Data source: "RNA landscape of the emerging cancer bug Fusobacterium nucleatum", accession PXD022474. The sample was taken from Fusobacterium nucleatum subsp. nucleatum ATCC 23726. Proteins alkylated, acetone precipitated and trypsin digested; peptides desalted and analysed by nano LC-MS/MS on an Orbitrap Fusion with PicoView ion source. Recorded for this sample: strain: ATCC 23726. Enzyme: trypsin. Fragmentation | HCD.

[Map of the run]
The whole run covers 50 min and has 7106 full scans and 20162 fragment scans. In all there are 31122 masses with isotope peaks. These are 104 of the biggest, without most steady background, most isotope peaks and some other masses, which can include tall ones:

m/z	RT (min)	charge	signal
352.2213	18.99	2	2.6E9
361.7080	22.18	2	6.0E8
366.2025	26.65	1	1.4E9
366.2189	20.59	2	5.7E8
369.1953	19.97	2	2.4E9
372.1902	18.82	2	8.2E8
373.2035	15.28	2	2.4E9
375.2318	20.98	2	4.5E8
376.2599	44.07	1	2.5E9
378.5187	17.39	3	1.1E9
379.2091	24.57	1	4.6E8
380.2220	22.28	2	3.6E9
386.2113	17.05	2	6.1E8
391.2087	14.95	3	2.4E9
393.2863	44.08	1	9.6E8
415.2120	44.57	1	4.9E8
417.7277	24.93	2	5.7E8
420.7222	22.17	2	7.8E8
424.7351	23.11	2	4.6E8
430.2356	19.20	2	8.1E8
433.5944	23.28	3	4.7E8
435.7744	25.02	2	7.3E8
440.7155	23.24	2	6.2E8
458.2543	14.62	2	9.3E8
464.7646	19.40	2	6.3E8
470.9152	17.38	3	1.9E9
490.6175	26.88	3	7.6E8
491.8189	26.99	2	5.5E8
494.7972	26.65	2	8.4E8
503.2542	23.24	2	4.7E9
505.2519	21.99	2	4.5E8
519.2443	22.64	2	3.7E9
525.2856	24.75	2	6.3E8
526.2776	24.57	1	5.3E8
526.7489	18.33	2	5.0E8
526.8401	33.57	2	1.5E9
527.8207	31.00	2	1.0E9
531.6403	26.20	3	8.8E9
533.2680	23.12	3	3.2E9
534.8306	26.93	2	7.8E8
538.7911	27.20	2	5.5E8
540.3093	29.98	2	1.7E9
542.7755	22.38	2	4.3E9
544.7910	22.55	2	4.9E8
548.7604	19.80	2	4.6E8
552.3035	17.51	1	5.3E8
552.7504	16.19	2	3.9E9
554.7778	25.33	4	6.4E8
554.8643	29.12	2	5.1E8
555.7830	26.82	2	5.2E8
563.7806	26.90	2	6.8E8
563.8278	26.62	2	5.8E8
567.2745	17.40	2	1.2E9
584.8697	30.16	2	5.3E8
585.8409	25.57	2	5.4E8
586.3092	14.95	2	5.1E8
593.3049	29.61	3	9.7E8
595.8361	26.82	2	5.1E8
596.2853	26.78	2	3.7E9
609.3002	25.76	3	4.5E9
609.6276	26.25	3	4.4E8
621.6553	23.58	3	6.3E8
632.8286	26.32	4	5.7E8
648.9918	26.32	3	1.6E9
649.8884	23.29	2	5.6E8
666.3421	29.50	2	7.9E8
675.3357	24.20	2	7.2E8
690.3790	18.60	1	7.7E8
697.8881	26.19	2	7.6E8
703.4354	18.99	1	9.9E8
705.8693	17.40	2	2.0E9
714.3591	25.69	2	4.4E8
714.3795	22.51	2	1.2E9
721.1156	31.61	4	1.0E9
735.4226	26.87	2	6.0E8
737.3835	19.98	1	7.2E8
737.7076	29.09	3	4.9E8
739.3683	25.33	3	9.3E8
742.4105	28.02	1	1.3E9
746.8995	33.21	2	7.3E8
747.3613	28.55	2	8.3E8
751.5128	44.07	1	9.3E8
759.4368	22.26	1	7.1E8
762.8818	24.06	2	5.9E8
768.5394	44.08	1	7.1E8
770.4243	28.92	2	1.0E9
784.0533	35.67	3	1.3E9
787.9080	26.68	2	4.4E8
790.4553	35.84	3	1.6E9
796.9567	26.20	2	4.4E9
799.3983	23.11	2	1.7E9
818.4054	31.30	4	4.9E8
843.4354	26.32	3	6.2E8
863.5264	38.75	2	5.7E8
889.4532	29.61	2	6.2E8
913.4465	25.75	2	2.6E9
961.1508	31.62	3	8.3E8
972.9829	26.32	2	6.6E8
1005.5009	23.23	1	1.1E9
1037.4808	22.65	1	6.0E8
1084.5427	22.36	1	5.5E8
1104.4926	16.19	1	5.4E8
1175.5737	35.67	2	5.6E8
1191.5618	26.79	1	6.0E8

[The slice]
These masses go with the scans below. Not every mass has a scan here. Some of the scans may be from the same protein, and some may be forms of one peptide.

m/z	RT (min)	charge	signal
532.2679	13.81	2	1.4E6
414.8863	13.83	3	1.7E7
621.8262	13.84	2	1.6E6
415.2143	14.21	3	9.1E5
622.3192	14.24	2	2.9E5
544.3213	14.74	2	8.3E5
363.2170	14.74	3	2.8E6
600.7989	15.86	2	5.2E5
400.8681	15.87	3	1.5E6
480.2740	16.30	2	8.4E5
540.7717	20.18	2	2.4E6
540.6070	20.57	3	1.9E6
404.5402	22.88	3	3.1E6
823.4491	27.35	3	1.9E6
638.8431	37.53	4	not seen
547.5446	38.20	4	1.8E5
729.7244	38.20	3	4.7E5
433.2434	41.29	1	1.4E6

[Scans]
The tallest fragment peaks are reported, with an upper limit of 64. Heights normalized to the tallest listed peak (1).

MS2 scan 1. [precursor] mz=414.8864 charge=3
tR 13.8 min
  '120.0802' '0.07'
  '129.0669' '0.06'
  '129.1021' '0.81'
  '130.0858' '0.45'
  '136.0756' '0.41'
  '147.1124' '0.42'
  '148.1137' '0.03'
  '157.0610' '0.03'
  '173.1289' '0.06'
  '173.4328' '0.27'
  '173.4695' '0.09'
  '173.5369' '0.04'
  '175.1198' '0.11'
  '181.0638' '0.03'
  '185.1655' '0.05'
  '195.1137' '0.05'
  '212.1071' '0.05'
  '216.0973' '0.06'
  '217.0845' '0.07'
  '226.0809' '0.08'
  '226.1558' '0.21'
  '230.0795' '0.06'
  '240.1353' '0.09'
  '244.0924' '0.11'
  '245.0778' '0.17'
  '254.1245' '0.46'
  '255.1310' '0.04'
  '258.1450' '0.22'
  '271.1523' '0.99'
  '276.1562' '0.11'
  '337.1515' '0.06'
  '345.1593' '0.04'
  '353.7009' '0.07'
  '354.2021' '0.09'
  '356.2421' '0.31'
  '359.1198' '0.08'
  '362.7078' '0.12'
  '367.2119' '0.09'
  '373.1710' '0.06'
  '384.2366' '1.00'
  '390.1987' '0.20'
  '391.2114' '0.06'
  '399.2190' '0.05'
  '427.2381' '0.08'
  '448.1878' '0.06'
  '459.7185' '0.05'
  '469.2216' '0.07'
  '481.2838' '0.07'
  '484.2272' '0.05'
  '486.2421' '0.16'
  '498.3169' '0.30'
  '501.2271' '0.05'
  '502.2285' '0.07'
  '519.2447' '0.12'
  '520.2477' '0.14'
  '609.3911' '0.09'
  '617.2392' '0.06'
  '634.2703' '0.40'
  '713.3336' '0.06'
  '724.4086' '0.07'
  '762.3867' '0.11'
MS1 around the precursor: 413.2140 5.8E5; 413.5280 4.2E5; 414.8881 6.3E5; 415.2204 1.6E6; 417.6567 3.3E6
Ions assigned: y1+ +K 147.1124, y2+ +E 276.1562, y3+ +N 390.1987, y4+ +E 519.2447, y5+ +D 634.2703, b2+ +NR 271.1523, b3+ +L 384.2366, b4+ +P 481.2838, b5+ +K 609.3911, b6+ +D 724.4086, b6++ 362.7078, b7++ +E 427.2381, y1-H2O+ 129.1021, y1-NH3+ 130.0858, y2-H2O+ 258.1450, y3-NH3+ 373.1710, y4-H2O+ 501.2271, y5-NH3+ 617.2392, b2-NH3+ 254.1245, b3-NH3+ 367.2119, b6-H2O++ 353.7009, b6-NH3++ 354.2021, a3+ 356.2421, internal EN-CO 216.0973, internal DE-CO 217.0845, internal EN-H2O 226.0809, internal PK 226.1558, internal EN 244.0924, internal DE 245.0778, internal DEN 359.1198, y1+ isotope 148.1137
Putative IDs:
* NRLPKDENEK	secure, 99%
Source protein: Uncharacterized protein (HMPREF0397_1798, D5RF13)

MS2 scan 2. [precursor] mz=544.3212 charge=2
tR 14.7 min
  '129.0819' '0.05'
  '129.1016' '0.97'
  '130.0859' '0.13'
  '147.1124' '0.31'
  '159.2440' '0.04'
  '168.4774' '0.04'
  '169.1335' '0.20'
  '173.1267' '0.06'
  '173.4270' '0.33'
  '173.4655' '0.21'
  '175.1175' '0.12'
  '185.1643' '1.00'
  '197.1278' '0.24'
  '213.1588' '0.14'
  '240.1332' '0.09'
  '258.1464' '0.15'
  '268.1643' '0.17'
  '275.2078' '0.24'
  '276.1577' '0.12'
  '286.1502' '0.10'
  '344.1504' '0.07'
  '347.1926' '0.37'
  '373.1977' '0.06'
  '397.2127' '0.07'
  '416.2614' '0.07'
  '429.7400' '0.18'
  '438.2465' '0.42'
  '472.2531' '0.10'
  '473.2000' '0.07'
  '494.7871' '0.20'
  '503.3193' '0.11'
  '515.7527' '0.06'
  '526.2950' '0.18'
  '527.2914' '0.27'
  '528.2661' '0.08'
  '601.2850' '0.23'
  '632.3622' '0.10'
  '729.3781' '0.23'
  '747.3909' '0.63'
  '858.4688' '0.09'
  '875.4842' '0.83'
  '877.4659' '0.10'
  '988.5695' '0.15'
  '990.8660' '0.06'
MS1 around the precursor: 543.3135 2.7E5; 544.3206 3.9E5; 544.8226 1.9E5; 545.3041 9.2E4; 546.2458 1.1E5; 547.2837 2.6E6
Ions assigned: y1+ +K 147.1124, y2+ +K 275.2078, y4+ +VE 503.3193, y5+ +E 632.3622, y6+ +D 747.3909, y7+ +K 875.4842, y7++ 438.2465, y8+ +I 988.5695, y8++ 494.7871, b2+ +VI 213.1588, y1-H2O+ 129.1016, y1-NH3+ 130.0859, y6-H2O+ 729.3781, a2+ 185.1643, internal EK-H2O 240.1332, internal EK 258.1464
Putative IDs:
* VIKDEVEKK	secure, 99%
Source protein: Uncharacterized protein (HMPREF0397_0092, D5RA57)

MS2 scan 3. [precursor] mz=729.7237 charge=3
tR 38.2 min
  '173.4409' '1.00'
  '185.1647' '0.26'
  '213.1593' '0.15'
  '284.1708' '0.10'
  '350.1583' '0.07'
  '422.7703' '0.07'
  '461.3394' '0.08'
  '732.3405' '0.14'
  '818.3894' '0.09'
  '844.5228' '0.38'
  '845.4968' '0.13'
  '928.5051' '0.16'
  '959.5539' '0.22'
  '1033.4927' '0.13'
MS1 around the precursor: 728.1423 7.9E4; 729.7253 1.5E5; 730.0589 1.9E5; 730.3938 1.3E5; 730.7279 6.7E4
Ions assigned: y2+ +HK 284.1708, y9+ 1033.4927, b2+ +IV 213.1593, b8+ 928.5051, a2+ 185.1647
Putative IDs:
* IVEDITKEILSTIDADFHK	probable, 90%
Source protein: Uncharacterized protein (HMPREF0397_1798, D5RF13)

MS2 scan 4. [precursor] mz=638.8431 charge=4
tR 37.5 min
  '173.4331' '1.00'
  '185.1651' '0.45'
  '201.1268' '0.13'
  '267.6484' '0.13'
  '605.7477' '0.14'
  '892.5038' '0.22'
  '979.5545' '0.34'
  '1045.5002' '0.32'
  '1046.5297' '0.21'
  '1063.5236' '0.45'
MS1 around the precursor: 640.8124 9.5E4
Ions assigned: y9+ 979.5545, b2+ +LS 201.1268
Putative IDs:
* LSTVNSGN(deam)ITISQKESVGIYAKNK	outside chance, 15%
* LSTVN(deam)SGNITISQKESVGIYAKNK	outside chance, 15%
Source protein: Galactose-inhibitable autotransporter adhesin Fap2 (fap2, A0AAX3MAC9), if the peptide is right

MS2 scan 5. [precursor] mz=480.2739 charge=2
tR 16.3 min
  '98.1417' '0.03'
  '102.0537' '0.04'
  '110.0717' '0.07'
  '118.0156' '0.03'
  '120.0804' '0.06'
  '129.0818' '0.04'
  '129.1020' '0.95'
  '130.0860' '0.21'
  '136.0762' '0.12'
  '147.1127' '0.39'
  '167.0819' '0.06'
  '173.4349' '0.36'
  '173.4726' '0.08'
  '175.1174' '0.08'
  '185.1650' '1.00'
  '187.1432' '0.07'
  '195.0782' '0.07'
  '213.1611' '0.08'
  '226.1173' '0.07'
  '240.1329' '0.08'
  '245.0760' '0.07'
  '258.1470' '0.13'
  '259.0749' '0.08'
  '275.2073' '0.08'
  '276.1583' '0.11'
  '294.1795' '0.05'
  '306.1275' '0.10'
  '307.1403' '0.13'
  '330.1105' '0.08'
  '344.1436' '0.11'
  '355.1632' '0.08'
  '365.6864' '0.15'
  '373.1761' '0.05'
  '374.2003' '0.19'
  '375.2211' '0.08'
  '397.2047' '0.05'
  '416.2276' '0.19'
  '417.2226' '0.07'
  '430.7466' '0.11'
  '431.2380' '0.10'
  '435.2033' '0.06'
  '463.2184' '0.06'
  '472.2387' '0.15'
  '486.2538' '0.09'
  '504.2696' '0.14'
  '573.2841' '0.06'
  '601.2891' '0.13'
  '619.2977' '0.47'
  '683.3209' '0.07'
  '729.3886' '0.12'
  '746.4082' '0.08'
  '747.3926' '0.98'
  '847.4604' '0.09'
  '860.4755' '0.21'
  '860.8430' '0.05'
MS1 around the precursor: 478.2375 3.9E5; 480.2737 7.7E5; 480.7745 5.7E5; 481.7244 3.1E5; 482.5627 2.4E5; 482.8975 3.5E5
Against scan 2, the neutral mass is about 128.09 Da lighter. The peaks in common include scan 2's b2+ and y1+. Shifted by that mass, divided by the ion's charge: scan 2's y4+ to 375.2211 (y3+ here), y5+ to 504.2696 (y4+ here), y6+ to 619.2977 (y5+ here), y7+ to 747.3926 (y6+ here), y7++ to 374.2003 (y6++ here).
Ions assigned: y1+ +K 147.1127, y2+ +E 276.1583, y3+ +V 375.2211, y4+ +E 504.2696, y5+ +D 619.2977, y6+ +K 747.3926, y6++ 374.2003, y7+ +I 860.4755, y7++ 430.7466, b2+ +VI 213.1611, y1-H2O+ 129.1020, y1-NH3+ 130.0860, y2-H2O+ 258.1470, y4-H2O+ 486.2538, y5-H2O+ 601.2891, y6-H2O+ 729.3886, y6-NH3++ 365.6864, a2+ 185.1650, internal DE 245.0760, internal KDE-H2O 355.1632, internal KDE 373.1761
Putative IDs:
* VIKDEVEK	secure, 99%
Source protein: Uncharacterized protein (HMPREF0397_0092, D5RA57)

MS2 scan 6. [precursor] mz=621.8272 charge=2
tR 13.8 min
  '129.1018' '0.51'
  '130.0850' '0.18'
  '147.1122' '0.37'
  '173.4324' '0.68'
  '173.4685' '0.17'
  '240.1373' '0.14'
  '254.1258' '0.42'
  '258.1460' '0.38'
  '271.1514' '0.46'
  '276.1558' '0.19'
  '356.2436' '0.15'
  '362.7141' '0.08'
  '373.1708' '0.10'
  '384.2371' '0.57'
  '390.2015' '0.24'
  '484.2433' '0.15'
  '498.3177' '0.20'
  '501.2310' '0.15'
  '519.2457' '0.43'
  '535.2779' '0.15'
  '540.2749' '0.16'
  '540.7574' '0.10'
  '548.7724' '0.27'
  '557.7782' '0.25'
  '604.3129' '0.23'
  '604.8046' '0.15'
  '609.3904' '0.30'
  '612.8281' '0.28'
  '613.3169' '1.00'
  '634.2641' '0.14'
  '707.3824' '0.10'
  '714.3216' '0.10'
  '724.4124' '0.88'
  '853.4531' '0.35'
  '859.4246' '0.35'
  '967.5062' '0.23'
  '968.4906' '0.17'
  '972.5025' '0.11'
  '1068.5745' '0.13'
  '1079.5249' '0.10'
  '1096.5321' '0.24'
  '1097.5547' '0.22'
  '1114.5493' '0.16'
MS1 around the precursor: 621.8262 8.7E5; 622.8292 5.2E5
The same neutral mass as scan 1, in a different charge state and at about the same time. Shared peaks include scan 1's b5+, b6+, b6++, y1+, y2+, y3+, y4+ and y5+.
Ions assigned: y1+ +K 147.1122, y2+ +E 276.1558, y3+ +N 390.2015, y4+ +E 519.2457, y5+ +D 634.2641, y7+ +PK 859.4246, y8+ +L 972.5025, b2+ +NR 271.1514, b3+ +L 384.2371, b5+ +PK 609.3904, b6+ +D 724.4124, b6++ 362.7141, b7+ +E 853.4531, b8+ +N 967.5062, b8++ 484.2433, b9+ +E 1096.5321, b9++ 548.7724, y1-H2O+ 129.1018, y1-NH3+ 130.0850, y2-H2O+ 258.1460, y3-NH3+ 373.1708, y4-H2O+ 501.2310, b2-NH3+ 254.1258, b6-NH3+ 707.3824, b9-NH3+ 1079.5249, a3+ 356.2436, precursor-H2O++ 612.8281, precursor-NH3++ 613.3169
Putative IDs:
* NRLPKDENEK	secure, 99%
Source protein: Uncharacterized protein (HMPREF0397_1798, D5RF13)

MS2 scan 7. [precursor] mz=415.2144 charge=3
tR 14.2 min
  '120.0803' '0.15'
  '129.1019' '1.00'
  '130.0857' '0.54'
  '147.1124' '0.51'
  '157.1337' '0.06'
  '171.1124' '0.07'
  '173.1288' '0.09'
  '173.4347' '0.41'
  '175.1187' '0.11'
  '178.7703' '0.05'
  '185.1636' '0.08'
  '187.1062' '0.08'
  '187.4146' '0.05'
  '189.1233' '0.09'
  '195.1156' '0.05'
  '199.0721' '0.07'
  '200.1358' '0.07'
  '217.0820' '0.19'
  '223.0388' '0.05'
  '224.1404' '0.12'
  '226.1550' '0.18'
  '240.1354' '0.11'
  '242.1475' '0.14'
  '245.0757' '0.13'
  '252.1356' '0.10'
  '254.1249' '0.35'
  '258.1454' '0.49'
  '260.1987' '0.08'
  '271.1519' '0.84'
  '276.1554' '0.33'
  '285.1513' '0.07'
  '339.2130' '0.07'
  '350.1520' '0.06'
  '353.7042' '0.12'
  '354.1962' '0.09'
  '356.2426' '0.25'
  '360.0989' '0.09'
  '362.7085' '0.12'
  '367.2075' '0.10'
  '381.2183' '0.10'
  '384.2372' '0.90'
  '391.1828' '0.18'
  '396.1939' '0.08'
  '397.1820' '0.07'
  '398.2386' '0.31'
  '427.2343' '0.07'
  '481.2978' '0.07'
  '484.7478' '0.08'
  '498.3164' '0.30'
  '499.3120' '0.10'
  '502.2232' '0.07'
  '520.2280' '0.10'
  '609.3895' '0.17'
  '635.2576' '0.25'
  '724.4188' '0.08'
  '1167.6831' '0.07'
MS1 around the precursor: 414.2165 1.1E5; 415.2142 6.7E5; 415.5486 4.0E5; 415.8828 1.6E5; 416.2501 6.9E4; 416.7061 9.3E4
Relative to scan 6, the neutral mass is about 0.98 Da heavier. The peaks in common include that scan's b2+, b3+, b5+, b6+, b6++, y1+ and y2+. Shifted by that mass: scan 6's y3+ to 391.1828, y4+ to 520.2280, y5+ to 635.2576.
Ions assigned: y1+ +K 147.1124, y2+ +E 276.1554, y3+ +N(deam) 391.1828, y4+ +E 520.2280, y5+ +D 635.2576, b2+ +NR 271.1519, b3+ +L 384.2372, b4+ +P 481.2978, b5+ +K 609.3895, b6+ +D 724.4188, b6++ 362.7085, b7++ +E 427.2343, b8++ +N(deam) 484.7478, y1-H2O+ 129.1019, y1-NH3+ 130.0857, y2-H2O+ 258.1454, y4-H2O+ 502.2232, b2-NH3+ 254.1249, b3-NH3+ 367.2075, b6-H2O++ 353.7042, b6-NH3++ 354.1962, a3+ 356.2426, internal DE-CO 217.0820, internal PK 226.1550, internal DE 245.0757
Putative IDs:
* NRLPKDEN(deam)EK	secure, 99%
Source protein: Uncharacterized protein (HMPREF0397_1798, D5RF13)

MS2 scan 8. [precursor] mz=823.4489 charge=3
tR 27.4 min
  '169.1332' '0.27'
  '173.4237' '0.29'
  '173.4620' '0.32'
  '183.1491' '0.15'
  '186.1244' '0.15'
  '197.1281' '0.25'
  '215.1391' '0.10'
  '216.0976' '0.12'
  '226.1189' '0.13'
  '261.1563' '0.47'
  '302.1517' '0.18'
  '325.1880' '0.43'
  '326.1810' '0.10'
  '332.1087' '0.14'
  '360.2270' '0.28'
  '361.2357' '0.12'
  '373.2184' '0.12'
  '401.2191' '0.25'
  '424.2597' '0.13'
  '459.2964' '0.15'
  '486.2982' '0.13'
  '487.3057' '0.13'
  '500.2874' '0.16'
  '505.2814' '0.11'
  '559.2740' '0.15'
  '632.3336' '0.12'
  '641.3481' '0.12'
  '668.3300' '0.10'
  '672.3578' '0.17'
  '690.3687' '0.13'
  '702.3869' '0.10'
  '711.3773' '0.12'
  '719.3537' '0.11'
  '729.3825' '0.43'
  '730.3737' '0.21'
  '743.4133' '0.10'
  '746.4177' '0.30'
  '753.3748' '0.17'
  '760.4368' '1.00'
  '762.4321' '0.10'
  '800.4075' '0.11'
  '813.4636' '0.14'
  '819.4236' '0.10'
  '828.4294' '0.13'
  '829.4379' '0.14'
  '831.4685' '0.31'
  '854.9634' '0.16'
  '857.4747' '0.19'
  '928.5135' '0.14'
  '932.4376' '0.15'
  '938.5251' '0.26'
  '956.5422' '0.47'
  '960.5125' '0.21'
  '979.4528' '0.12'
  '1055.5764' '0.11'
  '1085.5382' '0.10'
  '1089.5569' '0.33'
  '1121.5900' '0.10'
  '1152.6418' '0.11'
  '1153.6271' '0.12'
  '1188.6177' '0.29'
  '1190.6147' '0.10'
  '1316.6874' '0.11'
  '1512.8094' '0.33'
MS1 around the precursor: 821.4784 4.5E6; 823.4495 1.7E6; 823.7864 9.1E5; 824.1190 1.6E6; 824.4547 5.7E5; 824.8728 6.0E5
Ions assigned: y2+ +NK 261.1563, y3+ +V 360.2270, y4+ +V 459.2964, y7+ +PGF 760.4368, y8+ +A 831.4685, y9+ +E 960.5125, y10+ +E 1089.5569, y11+ +V 1188.6177, y12+ +Q 1316.6874, y14+ +PV 1512.8094, b5+ 559.2740, b6+ +I 672.3578, b7+ +G 729.3825, b8+ +K 857.4747, b9+ +V 956.5422, b16++ 854.9634, y7-NH3+ 743.4133, b7-H2O+ 711.3773, b9-H2O+ 938.5251, b14-NH3++ 746.4177, internal VP-CO 169.1332, internal GK 186.1244, internal VP 197.1281, internal APG 226.1189, internal PGF 302.1517, internal PVQ 325.1880, internal SED 332.1087, internal PGFV 401.2191, internal VPVQ 424.2597, internal PGFVV 500.2874
Putative IDs:
* KVSEDIGKVPVQVEEAPGFVVNK	secure, 99%
Source protein: 3-hydroxyacyl-CoA dehydrogenase, NAD binding domain protein (hbd, D5RAC0)

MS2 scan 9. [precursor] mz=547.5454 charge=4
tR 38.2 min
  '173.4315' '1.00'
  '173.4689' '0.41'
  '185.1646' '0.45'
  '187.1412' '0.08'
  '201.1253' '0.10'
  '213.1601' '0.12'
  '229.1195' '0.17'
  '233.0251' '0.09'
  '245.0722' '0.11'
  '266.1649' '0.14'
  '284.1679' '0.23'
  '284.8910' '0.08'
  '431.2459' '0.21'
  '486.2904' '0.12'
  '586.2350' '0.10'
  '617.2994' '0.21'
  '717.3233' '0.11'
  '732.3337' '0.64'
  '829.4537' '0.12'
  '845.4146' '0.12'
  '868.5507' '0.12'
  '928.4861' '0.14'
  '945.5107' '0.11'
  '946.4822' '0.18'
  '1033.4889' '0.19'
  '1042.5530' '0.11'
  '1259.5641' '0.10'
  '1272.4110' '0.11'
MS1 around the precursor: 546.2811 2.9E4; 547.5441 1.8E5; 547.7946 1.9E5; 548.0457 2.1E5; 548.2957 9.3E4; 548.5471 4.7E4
Same neutral mass as scan 3, in a different charge state and at about the same time. Shared peaks include that scan's b2+, b8+, y2+ and y9+.
Ions assigned: y2+ +HK 284.1679, y3+ +F 431.2459, y5+ +AD 617.2994, y6+ +D 732.3337, y7+ +I 845.4146, y9+ +ST 1033.4889, b2+ +IV 213.1601, b8+ 928.4861, a2+ 185.1646, internal VE 229.1195
Putative IDs:
* IVEDITKEILSTIDADFHK	probable, 90%
Source protein: Uncharacterized protein (HMPREF0397_1798, D5RF13)

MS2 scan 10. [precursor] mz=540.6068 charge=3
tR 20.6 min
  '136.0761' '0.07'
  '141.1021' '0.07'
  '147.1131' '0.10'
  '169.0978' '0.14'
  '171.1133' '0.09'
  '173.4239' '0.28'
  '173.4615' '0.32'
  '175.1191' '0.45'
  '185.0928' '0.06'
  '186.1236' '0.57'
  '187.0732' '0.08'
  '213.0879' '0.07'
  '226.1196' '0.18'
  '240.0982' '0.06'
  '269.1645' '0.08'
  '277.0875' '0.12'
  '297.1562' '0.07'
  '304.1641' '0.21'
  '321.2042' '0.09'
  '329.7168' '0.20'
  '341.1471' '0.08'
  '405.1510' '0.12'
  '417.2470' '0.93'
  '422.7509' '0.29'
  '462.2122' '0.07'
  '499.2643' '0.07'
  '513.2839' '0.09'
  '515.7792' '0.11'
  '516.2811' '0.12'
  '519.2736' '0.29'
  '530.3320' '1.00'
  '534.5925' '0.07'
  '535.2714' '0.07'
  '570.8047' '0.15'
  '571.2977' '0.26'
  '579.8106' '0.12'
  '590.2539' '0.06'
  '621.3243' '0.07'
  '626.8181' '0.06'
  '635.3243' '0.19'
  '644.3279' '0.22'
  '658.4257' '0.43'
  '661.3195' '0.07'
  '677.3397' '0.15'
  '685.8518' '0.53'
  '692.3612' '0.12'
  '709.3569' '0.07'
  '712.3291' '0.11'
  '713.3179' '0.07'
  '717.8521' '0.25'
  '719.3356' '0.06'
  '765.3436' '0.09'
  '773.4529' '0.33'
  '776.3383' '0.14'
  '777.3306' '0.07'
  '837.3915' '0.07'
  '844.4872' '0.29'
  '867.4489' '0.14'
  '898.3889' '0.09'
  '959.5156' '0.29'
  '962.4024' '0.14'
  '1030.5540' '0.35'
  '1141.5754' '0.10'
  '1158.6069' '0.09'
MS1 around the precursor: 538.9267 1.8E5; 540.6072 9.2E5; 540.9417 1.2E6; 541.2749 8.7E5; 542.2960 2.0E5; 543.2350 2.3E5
Ions assigned: y1+ +R 175.1191, y2+ +E 304.1641, y3+ +L 417.2470, y4+ +I 530.3320, y5+ +K 658.4257, y5++ 329.7168, y6+ +D 773.4529, y7+ +A 844.4872, y7++ 422.7509, y8+ +D 959.5156, y9+ +A 1030.5540, y9++ 515.7792, y10+ +Q 1158.6069, y10++ 579.8106, y11++ +E 644.3279, y12++ +M(ox) 717.8521, b2+ +GK 186.1236, b5+ +M(ox)EQ 590.2539, b7+ +AD 776.3383, b9+ +AD 962.4024, y5-NH3++ 321.2042, y10-NH3+ 1141.5754, y10-H2O++ 570.8047, y10-NH3++ 571.2977, y11-H2O++ 635.3243, y12-CH4SO++ 685.8518, b2-NH3+ 169.0978, b7-CH4SO+ 712.3291, b9-CH4SO+ 898.3889, precursor-CH4SO+++ 519.2736, internal AD 187.0732, internal M(ox)E 277.0875, y9++ isotope 516.2811
Putative IDs:
* GKM(ox)EQADADKILER	secure, 99%
Source protein: 3-hydroxyacyl-CoA dehydrogenase, NAD binding domain protein (hbd, D5RAC0)

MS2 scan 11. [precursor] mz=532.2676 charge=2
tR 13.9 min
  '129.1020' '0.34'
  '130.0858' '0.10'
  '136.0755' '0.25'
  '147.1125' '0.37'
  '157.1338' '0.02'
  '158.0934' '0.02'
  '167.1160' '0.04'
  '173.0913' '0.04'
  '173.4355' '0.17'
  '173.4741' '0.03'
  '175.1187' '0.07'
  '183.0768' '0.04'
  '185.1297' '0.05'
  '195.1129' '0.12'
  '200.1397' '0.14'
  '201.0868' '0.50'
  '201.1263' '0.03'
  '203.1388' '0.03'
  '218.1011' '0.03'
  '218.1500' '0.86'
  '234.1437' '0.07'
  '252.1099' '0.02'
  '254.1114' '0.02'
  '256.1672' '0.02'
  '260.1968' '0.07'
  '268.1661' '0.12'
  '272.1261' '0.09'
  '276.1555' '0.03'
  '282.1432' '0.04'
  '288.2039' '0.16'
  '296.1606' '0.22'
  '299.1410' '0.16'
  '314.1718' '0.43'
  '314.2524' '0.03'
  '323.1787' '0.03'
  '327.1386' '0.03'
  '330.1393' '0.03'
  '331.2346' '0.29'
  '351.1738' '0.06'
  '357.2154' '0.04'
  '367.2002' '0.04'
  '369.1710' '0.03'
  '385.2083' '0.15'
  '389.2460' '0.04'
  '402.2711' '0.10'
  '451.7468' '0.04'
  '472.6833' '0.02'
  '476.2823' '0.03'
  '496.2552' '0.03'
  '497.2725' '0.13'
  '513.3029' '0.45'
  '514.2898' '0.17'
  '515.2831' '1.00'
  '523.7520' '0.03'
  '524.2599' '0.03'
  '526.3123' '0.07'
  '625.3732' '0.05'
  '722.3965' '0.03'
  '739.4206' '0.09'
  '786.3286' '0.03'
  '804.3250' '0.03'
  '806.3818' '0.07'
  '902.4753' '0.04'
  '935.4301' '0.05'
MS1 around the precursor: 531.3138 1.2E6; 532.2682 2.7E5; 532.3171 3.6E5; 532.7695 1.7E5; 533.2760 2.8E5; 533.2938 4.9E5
Ions assigned: y1+ +K 147.1125, y2+ +I 260.1968, y3+ +E 389.2460, y7+ 806.3818, y8+ +E 935.4301, b7+ 804.3250, y1-H2O+ 129.1020, y1-NH3+ 130.0858, y6-H2O++ 351.1738, b7-H2O+ 786.3286, precursor-NH3++ 523.7520
Putative IDs:
* KESQDSEIK	probable, 90%
Source protein: Uncharacterized protein (HMPREF0397_0092, D5RA57)

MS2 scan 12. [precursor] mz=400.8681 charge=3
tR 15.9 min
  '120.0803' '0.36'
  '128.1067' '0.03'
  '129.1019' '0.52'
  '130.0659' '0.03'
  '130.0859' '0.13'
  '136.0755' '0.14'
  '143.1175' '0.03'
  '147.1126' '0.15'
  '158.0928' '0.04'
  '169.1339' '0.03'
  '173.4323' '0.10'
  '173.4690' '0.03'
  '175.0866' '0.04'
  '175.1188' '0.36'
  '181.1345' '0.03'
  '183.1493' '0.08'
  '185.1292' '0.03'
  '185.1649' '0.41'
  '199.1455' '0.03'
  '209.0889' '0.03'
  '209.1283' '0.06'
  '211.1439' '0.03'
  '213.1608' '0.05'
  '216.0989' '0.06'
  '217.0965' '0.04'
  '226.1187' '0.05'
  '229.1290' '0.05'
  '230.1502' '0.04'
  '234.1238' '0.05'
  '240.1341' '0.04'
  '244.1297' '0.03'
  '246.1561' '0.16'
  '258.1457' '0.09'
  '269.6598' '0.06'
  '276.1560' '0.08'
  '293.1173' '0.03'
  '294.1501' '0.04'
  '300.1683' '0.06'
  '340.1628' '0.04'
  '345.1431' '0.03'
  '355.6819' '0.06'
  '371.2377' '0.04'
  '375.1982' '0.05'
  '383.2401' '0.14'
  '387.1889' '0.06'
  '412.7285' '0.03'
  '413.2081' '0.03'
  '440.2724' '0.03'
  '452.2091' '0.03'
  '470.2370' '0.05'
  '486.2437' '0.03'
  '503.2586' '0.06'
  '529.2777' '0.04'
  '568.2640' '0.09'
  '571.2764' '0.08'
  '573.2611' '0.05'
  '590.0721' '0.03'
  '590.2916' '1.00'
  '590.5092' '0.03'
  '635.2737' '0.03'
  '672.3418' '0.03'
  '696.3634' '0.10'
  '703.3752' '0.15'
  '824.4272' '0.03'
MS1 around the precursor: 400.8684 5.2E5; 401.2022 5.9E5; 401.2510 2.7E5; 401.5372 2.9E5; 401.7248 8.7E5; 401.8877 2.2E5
Ions assigned: y1+ +K 147.1126, y2+ +E 276.1560, y4+ +YE 568.2640, y5+ +K 696.3634, y6++ +K 412.7285, y7++ +D 470.2370, y1-H2O+ 129.1019, y1-NH3+ 130.0859, y2-H2O+ 258.1457, y2-NH3++ 130.0659, y3-H2O+ 387.1889, y5-NH3++ 340.1628, a2+ 234.1238, immonium F 120.0803, immonium Y 136.0755
Putative IDs:
* NFDKKYEEK	secure, 99%
Source protein: Uncharacterized protein (HMPREF0397_1798, D5RF13)

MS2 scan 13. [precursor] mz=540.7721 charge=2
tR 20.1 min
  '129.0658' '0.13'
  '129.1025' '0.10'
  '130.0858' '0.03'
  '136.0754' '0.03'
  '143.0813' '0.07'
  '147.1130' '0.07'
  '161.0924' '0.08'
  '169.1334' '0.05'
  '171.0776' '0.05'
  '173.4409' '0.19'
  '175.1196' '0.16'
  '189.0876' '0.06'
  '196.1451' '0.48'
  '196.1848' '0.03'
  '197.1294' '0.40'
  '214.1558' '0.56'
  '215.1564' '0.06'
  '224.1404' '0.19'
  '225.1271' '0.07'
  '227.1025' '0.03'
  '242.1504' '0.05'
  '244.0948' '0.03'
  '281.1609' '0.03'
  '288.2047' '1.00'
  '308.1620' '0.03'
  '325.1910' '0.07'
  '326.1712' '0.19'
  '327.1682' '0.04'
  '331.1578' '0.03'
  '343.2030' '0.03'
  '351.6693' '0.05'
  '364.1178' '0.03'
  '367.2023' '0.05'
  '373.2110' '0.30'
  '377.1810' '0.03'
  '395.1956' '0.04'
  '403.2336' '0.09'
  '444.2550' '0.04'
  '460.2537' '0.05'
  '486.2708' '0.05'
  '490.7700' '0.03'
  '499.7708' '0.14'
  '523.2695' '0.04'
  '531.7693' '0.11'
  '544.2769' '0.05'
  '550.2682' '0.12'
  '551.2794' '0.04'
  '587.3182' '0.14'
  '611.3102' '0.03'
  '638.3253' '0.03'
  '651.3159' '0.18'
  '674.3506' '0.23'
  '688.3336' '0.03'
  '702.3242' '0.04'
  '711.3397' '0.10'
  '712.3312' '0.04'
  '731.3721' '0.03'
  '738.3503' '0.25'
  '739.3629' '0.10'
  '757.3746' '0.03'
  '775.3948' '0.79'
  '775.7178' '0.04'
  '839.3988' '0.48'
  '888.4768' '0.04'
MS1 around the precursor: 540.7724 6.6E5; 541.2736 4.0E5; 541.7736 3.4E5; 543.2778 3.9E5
Ions assigned: y1+ +R 175.1196, y2+ +I 288.2047, y3+ +D 403.2336, y4+ +M(ox) 550.2682, y5+ +T 651.3159, y6+ +S 738.3503, y7+ +T 839.3988, b2+ +QI 242.1504, b3+ +T 343.2030, y4-CH4SO+ 486.2708, y5-CH4SO+ 587.3182, y6-CH4SO+ 674.3506, y7-CH4SO+ 775.3948, b2-H2O+ 224.1404, b2-NH3+ 225.1271, b3-H2O+ 325.1910, b3-NH3+ 326.1712, a2+ 214.1558, precursor-H2O++ 531.7693, internal TS-CO 161.0924, internal TS-H2O 171.0776, internal TS 189.0876, internal TM(ox)D 364.1178, a2+ isotope 215.1564
Putative IDs:
* QITSTM(ox)DIR	secure, 99%
Source protein: Uncharacterized protein (HMPREF0397_0092, D5RA57)

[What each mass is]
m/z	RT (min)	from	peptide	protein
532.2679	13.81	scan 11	KESQDSEIK	Uncharacterized protein (D5RA57)
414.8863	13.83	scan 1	NRLPKDENEK	Uncharacterized protein (D5RF13)
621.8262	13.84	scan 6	NRLPKDENEK	Uncharacterized protein (D5RF13)
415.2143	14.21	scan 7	NRLPKDEN(deam)EK	Uncharacterized protein (D5RF13)
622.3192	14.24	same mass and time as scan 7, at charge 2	NRLPKDEN(deam)EK	Uncharacterized protein (D5RF13)
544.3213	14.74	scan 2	VIKDEVEKK	Uncharacterized protein (D5RA57)
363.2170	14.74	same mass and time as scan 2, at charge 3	VIKDEVEKK	Uncharacterized protein (D5RA57)
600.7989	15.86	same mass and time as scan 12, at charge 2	NFDKKYEEK	Uncharacterized protein (D5RF13)
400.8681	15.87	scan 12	NFDKKYEEK	Uncharacterized protein (D5RF13)
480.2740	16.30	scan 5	VIKDEVEK	Uncharacterized protein (D5RA57)
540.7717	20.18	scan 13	QITSTM(ox)DIR	Uncharacterized protein (D5RA57)
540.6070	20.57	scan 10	GKM(ox)EQADADKILER	hbd
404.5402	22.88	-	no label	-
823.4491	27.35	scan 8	KVSEDIGKVPVQVEEAPGFVVNK	hbd
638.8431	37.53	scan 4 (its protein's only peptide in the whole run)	LSTVNSGN(deam)ITISQKESVGIYAKNK (only a guess)	fap2, if the peptide is right (rests on one peptide)
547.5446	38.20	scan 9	IVEDITKEILSTIDADFHK	Uncharacterized protein (D5RF13)
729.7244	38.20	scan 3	IVEDITKEILSTIDADFHK	Uncharacterized protein (D5RF13)
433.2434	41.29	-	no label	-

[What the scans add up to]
- Scans 1, 3, 6, 7, 9 and 12: 3 peptides of Uncharacterized protein (HMPREF0397_1798, D5RF13). These scans cover residues 304-312, 327-336 and 344-362 of its 364 residues.
- Scans 2, 5, 11 and 13: 4 peptides of Uncharacterized protein (HMPREF0397_0092, D5RA57). These scans cover residues 67-75, 161-169 and 219-227 of its 261 residues.
- Scans 8 and 10: 2 peptides of 3-hydroxyacyl-CoA dehydrogenase, NAD binding domain protein (hbd, D5RAC0). These scans cover residues 55-68 and 164-186 of its 279 residues.